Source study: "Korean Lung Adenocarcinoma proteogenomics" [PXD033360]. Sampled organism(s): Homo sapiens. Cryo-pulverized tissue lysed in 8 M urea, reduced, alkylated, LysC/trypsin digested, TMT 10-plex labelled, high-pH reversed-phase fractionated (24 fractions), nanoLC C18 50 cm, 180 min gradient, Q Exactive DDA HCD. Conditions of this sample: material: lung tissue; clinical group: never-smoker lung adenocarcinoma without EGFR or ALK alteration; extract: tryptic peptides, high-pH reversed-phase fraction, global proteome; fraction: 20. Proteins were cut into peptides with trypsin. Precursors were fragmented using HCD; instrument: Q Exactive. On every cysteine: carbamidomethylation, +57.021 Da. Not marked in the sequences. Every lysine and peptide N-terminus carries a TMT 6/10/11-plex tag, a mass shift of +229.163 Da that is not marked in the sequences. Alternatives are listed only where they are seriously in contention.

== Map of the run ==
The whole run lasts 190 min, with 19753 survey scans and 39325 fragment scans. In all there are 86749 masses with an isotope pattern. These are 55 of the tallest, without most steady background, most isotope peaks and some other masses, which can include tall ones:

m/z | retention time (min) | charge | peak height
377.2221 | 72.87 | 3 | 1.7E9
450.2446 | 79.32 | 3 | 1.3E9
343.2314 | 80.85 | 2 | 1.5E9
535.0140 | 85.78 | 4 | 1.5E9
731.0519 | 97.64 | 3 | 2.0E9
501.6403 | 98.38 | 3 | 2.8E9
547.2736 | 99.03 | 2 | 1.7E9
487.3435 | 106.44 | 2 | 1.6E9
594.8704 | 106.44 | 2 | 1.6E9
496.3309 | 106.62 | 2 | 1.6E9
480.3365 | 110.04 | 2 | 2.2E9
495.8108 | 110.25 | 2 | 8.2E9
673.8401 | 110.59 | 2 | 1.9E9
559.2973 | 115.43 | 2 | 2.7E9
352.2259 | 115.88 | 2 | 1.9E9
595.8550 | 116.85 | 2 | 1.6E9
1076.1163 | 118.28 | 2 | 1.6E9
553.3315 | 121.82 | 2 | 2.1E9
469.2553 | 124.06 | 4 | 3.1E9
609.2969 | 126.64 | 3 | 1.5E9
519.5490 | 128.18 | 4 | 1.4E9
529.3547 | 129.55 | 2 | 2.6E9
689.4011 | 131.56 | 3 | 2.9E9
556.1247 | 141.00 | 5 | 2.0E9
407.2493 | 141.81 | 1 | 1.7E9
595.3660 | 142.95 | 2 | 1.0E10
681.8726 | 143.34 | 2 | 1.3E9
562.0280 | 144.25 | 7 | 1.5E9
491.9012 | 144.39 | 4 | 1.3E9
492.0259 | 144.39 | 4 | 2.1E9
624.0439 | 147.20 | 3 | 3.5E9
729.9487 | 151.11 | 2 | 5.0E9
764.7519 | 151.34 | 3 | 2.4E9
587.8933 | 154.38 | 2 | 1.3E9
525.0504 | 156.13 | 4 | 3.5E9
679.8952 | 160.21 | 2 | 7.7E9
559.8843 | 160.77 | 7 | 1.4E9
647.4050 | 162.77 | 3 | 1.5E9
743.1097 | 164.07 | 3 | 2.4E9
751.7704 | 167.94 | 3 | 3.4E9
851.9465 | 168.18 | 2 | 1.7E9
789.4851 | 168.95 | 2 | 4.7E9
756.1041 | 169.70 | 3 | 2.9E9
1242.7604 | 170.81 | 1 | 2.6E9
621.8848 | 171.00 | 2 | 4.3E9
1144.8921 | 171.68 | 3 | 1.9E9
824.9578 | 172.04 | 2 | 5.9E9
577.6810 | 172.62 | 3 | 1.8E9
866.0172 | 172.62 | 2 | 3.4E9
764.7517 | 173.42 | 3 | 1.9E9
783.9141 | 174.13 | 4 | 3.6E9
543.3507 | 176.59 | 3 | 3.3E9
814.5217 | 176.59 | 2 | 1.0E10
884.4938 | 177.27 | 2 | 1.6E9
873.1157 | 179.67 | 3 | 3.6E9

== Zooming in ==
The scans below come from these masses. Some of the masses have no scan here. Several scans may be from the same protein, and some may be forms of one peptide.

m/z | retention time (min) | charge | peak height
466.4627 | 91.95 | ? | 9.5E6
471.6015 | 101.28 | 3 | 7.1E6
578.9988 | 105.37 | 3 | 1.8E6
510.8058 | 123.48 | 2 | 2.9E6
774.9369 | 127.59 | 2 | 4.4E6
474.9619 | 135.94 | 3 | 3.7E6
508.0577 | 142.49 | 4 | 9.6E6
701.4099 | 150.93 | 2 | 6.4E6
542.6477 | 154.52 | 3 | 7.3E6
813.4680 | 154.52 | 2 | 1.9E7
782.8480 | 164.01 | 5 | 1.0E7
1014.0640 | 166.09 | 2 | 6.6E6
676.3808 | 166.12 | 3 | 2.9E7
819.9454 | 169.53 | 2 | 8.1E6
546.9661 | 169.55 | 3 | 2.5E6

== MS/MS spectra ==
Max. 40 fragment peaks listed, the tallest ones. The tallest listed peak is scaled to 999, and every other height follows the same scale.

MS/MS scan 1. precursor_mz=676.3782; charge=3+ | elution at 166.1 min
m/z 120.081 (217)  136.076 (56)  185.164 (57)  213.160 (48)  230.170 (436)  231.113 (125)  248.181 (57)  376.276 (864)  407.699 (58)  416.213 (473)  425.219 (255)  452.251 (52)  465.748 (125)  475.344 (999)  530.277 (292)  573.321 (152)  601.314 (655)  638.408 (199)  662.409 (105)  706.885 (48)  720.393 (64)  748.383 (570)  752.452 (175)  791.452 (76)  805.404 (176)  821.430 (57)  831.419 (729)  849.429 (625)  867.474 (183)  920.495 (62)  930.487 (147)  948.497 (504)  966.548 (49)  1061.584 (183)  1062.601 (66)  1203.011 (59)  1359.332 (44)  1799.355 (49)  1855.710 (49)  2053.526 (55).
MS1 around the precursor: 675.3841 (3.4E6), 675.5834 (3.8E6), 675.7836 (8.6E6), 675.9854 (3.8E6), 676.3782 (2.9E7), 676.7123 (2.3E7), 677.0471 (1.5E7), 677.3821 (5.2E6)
Best hit: ENGAFTVLVDNYVK
Certainty: 0.99
From: Isoleucine--tRNA ligase, cytoplasmic (IARS1, P41252)
Explained peaks: 120.081 = Imm-F, 136.076 = Imm-Y, 185.164 = int(VL-CO), 213.160 = int(VL), 230.170 = tag ion, 376.276 = y1, 475.344 = y2, 530.277 = b3, 573.321 = a4, 601.314 = b4, 638.408 = y3, 720.393 = a5, 748.383 = b5, 752.452 = y4, 821.430 = a6, 831.419 = b6-H2O, 849.429 = b6, 867.474 = y5, 930.487 = b7-H2O, 948.497 = b7, 966.548 = y6, 1061.584 = b8, 1062.601 = y7-NH3

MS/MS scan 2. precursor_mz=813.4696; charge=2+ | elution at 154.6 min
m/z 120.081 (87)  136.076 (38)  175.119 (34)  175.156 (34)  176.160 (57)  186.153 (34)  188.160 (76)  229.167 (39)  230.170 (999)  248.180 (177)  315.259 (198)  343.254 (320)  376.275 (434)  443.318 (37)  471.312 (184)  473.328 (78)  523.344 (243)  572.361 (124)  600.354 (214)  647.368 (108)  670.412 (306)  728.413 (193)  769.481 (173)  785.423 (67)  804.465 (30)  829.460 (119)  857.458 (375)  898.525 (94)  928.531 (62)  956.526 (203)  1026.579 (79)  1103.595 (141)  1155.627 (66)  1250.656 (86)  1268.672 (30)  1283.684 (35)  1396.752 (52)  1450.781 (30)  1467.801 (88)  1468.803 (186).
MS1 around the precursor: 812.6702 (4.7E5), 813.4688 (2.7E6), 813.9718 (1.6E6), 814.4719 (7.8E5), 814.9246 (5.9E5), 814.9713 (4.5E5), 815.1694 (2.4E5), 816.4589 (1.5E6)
Best hit: LQEQEVFFK
Certainty: 0.99
From: STE20-like serine/threonine-protein kinase (SLK, Q9H2G2)
Explained peaks: 120.081 = Imm-F, 230.170 = tag ion, 315.259 = a1, 343.254 = b1, 376.275 = y1, 443.318 = a2, 471.312 = b2, 523.344 = y2, 572.361 = a3, 600.354 = b3, 670.412 = y3, 728.413 = b4, 769.481 = y4, 804.465 = parent-H2O++, 829.460 = a5, 857.458 = b5, 898.525 = y5, 928.531 = a6, 956.526 = b6, 1026.579 = y6, 1103.595 = b7, 1155.627 = y7, 1250.656 = b8, 1283.684 = y8

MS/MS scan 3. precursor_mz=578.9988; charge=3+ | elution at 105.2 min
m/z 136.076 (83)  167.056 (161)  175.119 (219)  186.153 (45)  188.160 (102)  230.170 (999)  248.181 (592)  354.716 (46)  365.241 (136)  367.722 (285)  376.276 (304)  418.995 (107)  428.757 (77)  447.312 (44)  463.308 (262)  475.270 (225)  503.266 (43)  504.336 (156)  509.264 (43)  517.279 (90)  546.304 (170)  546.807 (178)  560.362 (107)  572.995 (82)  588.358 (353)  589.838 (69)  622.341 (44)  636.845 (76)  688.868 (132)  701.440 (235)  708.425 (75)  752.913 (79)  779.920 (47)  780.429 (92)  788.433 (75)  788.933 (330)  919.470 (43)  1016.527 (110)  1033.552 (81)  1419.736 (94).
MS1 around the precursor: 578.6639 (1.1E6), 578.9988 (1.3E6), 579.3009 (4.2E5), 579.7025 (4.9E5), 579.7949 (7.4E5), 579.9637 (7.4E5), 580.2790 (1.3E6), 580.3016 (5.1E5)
Best hit: SGTLLPSDRDSK as its M+1 isotope
Certainty: 0.99
From: Cell migration-inducing and hyaluronan-binding protein (CEMIP, Q8WUJ3)
Explained peaks: 230.170 = tag ion, 367.722 = y4++, 376.276 = y1, 463.308 = y2, 475.270 = b3, 517.279 = y7++, 560.362 = a4, 572.995 = parent-NH3+++, 588.358 = b4, 701.440 = b5, 919.470 = y6-NH3, 1016.527 = y7-NH3, 1033.552 = y7

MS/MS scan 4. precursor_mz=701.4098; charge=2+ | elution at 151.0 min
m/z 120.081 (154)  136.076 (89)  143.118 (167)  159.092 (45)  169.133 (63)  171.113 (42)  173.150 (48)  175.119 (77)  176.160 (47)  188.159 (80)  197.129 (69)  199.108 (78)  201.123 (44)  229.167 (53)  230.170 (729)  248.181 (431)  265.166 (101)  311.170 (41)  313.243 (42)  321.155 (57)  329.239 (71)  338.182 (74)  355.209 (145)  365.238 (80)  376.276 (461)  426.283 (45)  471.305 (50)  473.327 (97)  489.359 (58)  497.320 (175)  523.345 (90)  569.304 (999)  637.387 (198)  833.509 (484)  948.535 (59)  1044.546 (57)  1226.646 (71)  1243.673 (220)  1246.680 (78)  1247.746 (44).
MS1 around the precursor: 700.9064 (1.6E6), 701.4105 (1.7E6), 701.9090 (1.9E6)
Best hit: no peptide assigned

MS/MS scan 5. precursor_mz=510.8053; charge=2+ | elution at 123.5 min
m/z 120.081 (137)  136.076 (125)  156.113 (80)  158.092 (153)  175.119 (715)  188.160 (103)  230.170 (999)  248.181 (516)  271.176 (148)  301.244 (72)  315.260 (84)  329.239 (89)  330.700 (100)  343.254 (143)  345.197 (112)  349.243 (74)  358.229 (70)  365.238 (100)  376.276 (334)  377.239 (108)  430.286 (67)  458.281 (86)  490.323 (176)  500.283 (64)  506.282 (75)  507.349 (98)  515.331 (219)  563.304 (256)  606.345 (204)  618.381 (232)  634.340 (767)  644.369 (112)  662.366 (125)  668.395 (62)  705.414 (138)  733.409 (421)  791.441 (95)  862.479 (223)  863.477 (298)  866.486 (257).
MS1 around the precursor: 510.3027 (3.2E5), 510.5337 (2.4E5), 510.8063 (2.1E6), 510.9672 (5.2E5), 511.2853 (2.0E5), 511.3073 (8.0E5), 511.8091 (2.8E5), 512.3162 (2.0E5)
Best hit: FEGAVIR
Certainty: 0.98
From: Ribosome biogenesis protein BMS1 homolog (BMS1, Q14692)
Explained peaks: 120.081 = Imm-F, 158.092 = y1-NH3, 175.119 = y1, 230.170 = tag ion, 271.176 = y2-NH3, 349.243 = a1, 377.239 = b1, 506.282 = b2, 515.331 = y5, 563.304 = b3, 606.345 = a4, 634.340 = b4, 644.369 = y6, 705.414 = a5, 733.409 = b5

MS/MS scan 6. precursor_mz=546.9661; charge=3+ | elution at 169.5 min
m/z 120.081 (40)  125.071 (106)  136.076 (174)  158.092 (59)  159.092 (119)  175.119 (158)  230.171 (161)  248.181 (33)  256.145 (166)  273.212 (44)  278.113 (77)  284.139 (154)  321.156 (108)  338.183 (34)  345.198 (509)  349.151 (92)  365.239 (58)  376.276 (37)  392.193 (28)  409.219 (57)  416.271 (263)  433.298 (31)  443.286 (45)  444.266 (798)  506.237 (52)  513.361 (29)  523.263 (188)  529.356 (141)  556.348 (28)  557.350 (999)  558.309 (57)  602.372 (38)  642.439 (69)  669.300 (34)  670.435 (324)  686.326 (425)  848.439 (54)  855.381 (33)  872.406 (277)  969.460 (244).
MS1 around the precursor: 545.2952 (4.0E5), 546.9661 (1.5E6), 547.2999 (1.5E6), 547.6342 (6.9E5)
Best hit: DVLLPWYNAYR
Certainty: 0.99
From: Isoleucine--tRNA ligase, cytoplasmic (IARS1, P41252)
Explained peaks: 136.076 = Imm-Y, 158.092 = y1-NH3, 159.092 = Imm-W, 175.119 = y1, 230.171 = tag ion, 256.145 = int(PW-CO), 278.113 = int(YN), 284.139 = int(PW), 321.156 = y2-NH3, 338.183 = y2, 345.198 = b1, 349.151 = int(YNA), 392.193 = y3-NH3, 409.219 = y3, 416.271 = a2, 444.266 = b2, 506.237 = y4-NH3, 523.263 = y4, 529.356 = a3, 557.350 = b3, 642.439 = a4, 669.300 = y5-NH3, 670.435 = b4, 686.326 = y5, 855.381 = y6-NH3, 872.406 = y6, 969.460 = y7

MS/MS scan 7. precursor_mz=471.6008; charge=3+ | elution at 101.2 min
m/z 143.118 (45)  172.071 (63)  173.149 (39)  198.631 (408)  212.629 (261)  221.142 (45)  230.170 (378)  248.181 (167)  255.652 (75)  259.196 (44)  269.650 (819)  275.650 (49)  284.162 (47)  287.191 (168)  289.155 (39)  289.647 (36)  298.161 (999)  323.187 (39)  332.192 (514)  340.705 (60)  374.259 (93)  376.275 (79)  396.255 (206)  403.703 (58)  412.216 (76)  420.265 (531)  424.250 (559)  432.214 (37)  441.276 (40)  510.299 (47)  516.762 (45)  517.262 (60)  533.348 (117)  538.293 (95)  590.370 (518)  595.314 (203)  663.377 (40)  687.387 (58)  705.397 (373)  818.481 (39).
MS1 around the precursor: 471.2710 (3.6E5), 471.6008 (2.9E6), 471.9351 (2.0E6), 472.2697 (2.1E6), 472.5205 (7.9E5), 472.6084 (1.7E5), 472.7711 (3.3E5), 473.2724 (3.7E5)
Best hit: FAM(+15.99)LDDVK
Certainty: 0.98
From: Angiopoietin-related protein 3 (ANGPTL3, Q9Y5C1)
Explained peaks: 230.170 = tag ion, 376.275 = y1, 590.370 = y3, 595.314 = b3, 687.387 = y4-H2O, 705.397 = y4, 818.481 = y5

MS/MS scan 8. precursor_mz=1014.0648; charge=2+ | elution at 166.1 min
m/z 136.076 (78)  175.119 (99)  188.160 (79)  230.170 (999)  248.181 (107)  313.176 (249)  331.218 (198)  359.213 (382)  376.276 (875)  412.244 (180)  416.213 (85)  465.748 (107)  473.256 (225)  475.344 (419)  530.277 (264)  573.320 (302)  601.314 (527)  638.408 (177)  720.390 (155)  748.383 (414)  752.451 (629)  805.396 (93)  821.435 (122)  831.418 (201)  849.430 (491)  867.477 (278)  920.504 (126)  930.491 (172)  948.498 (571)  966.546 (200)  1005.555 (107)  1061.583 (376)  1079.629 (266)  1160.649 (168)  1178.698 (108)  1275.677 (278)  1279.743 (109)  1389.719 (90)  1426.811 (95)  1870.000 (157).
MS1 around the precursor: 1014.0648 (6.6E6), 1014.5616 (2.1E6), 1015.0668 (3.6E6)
The same neutral mass as scan 1, at another charge and at about the same time. Recurring here: that scan's b7, b8, y1, y2, y3, y4, y5 and y6.
Best hit: ENGAFTVLVDNYVK
Certainty: 0.99
From: Isoleucine--tRNA ligase, cytoplasmic (IARS1, P41252)
Explained peaks: 136.076 = Imm-Y, 230.170 = tag ion, 331.218 = a1, 359.213 = b1, 376.276 = y1, 473.256 = b2, 475.344 = y2, 530.277 = b3, 573.320 = a4, 601.314 = b4, 638.408 = y3, 720.390 = a5, 748.383 = b5, 752.451 = y4, 821.435 = a6, 831.418 = b6-H2O, 849.430 = b6, 867.477 = y5, 920.504 = a7, 930.491 = b7-H2O, 948.498 = b7, 966.546 = y6, 1005.555 = parent-NH3++, 1061.583 = b8, 1079.629 = y7, 1160.649 = b9, 1178.698 = y8, 1275.677 = b10, 1279.743 = y9, 1389.719 = b11, 1426.811 = y10

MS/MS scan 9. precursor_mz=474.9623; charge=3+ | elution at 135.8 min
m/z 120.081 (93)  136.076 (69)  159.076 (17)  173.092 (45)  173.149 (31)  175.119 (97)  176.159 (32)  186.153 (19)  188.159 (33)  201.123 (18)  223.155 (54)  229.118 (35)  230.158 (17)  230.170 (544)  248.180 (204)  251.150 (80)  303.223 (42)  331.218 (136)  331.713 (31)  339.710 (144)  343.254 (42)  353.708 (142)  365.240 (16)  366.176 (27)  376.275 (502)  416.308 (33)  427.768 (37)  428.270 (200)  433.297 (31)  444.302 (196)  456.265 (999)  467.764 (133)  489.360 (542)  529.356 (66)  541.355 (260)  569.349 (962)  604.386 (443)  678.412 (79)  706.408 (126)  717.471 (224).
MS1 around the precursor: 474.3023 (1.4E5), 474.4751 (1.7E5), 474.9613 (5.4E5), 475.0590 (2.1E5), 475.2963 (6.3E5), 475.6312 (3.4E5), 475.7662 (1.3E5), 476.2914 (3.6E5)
Best hit: PELHLDIK
Certainty: 0.99
From: Interleukin enhancer-binding factor 2 (ILF2, Q12905)
Explained peaks: 201.123 = int(LD-CO), 223.155 = int(LH-CO), 229.118 = int(LD), 230.170 = tag ion, 251.150 = int(LH), 353.708 = b4++, 366.176 = int(HLD), 376.275 = y1, 427.768 = y5++, 428.270 = a2, 456.265 = b2, 467.764 = b6++, 489.360 = y2, 541.355 = a3, 569.349 = b3, 604.386 = y3, 678.412 = a4, 706.408 = b4, 717.471 = y4

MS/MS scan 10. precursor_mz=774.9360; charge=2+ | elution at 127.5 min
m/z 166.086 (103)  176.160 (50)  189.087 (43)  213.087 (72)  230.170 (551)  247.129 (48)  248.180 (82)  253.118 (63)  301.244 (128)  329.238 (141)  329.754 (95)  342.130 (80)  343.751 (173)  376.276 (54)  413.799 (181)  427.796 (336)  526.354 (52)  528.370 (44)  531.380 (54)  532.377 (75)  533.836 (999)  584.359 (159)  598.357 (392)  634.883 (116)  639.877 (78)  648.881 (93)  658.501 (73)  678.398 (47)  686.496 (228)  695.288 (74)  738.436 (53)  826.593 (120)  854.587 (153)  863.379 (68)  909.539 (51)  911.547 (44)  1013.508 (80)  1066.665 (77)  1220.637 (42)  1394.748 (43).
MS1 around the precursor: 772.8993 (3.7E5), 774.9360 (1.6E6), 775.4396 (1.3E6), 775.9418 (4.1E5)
Best hit: VKPAPDETSF
Certainty: 0.99
From: Interleukin enhancer-binding factor 2 (ILF2, Q12905)
Explained peaks: 166.086 = y1, 189.087 = int(TS), 213.087 = int(PD), 230.170 = tag ion, 253.118 = y2, 301.244 = a1, 329.238 = b1, 342.130 = int(PDE), 526.354 = int(KPA), 533.836 = b6++, 598.357 = b7++, 639.877 = b8-H2O++, 648.881 = b8++, 658.501 = a2, 686.496 = b2, 695.288 = y6, 826.593 = a4, 854.587 = b4, 863.379 = y8, 1066.665 = b6, 1220.637 = y9

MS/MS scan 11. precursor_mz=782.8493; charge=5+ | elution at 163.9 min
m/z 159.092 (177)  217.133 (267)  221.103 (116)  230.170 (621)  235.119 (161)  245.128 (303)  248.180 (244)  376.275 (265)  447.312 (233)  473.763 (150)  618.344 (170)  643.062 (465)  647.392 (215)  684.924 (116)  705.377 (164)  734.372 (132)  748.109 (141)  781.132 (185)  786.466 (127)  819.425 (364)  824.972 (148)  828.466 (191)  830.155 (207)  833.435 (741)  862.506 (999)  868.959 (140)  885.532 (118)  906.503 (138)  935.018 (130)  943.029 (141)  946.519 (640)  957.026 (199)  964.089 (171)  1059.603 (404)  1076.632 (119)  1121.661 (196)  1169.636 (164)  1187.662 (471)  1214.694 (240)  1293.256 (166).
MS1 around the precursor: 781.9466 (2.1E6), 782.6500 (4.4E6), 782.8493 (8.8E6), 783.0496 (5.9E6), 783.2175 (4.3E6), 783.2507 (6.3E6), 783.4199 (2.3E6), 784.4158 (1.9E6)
Best hit: WTTSQLLQHPFVTVDSNKPIRELIAEAK as its M+1 isotope
Certainty: 0.99
From: STE20-like serine/threonine-protein kinase (SLK, Q9H2G2)
Explained peaks: 159.092 = Imm-W, 217.133 = int(PF-CO), 230.170 = tag ion, 235.119 = int(HP), 245.128 = int(PF), 376.275 = y1, 447.312 = y2, 618.344 = b3, 643.062 = y13+++, 647.392 = y4, 684.924 = y10++, 705.377 = b4, 748.109 = y16+++, 781.132 = y17+++, 830.155 = y18+++, 833.435 = b5, 862.506 = y19+++, 946.519 = b6, 964.089 = y13++, 1059.603 = b7, 1121.661 = y16++, 1187.662 = b8, 1293.256 = y19++

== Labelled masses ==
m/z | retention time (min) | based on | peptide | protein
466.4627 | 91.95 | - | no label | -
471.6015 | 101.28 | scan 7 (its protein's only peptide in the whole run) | FAM(+15.99)LDDVK | ANGPTL3 (rests on one peptide)
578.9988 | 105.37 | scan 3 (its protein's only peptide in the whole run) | SGTLLPSDRDSK as its M+1 isotope | CEMIP (rests on one peptide)
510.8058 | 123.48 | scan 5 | FEGAVIR | BMS1
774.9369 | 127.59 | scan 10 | VKPAPDETSF | ILF2
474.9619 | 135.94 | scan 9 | PELHLDIK | ILF2
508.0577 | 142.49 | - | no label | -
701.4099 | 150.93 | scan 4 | no label | -
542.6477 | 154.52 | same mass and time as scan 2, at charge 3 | LQEQEVFFK | SLK
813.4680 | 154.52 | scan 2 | LQEQEVFFK | SLK
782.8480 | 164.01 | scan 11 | WTTSQLLQHPFVTVDSNKPIRELIAEAK as its M+1 isotope | SLK
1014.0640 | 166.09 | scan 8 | ENGAFTVLVDNYVK | IARS1
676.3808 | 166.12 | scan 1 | ENGAFTVLVDNYVK | IARS1
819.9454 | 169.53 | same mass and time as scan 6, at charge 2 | DVLLPWYNAYR | IARS1
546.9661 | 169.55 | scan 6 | DVLLPWYNAYR | IARS1

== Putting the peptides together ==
- Scans 1, 6 and 8: 2 peptides of Isoleucine--tRNA ligase, cytoplasmic (IARS1, P41252). These scans cover residues 301-314 and 651-661 of its 1262 residues.
- Scans 2 and 11: 2 peptides of STE20-like serine/threonine-protein kinase (SLK, Q9H2G2). These scans cover residues 281-308 and 1197-1205 of its 1235 residues.
- Scans 9 and 10: 2 peptides of Interleukin enhancer-binding factor 2 (ILF2, Q12905). These scans cover residues 44-53 and 189-196 of its 390 residues.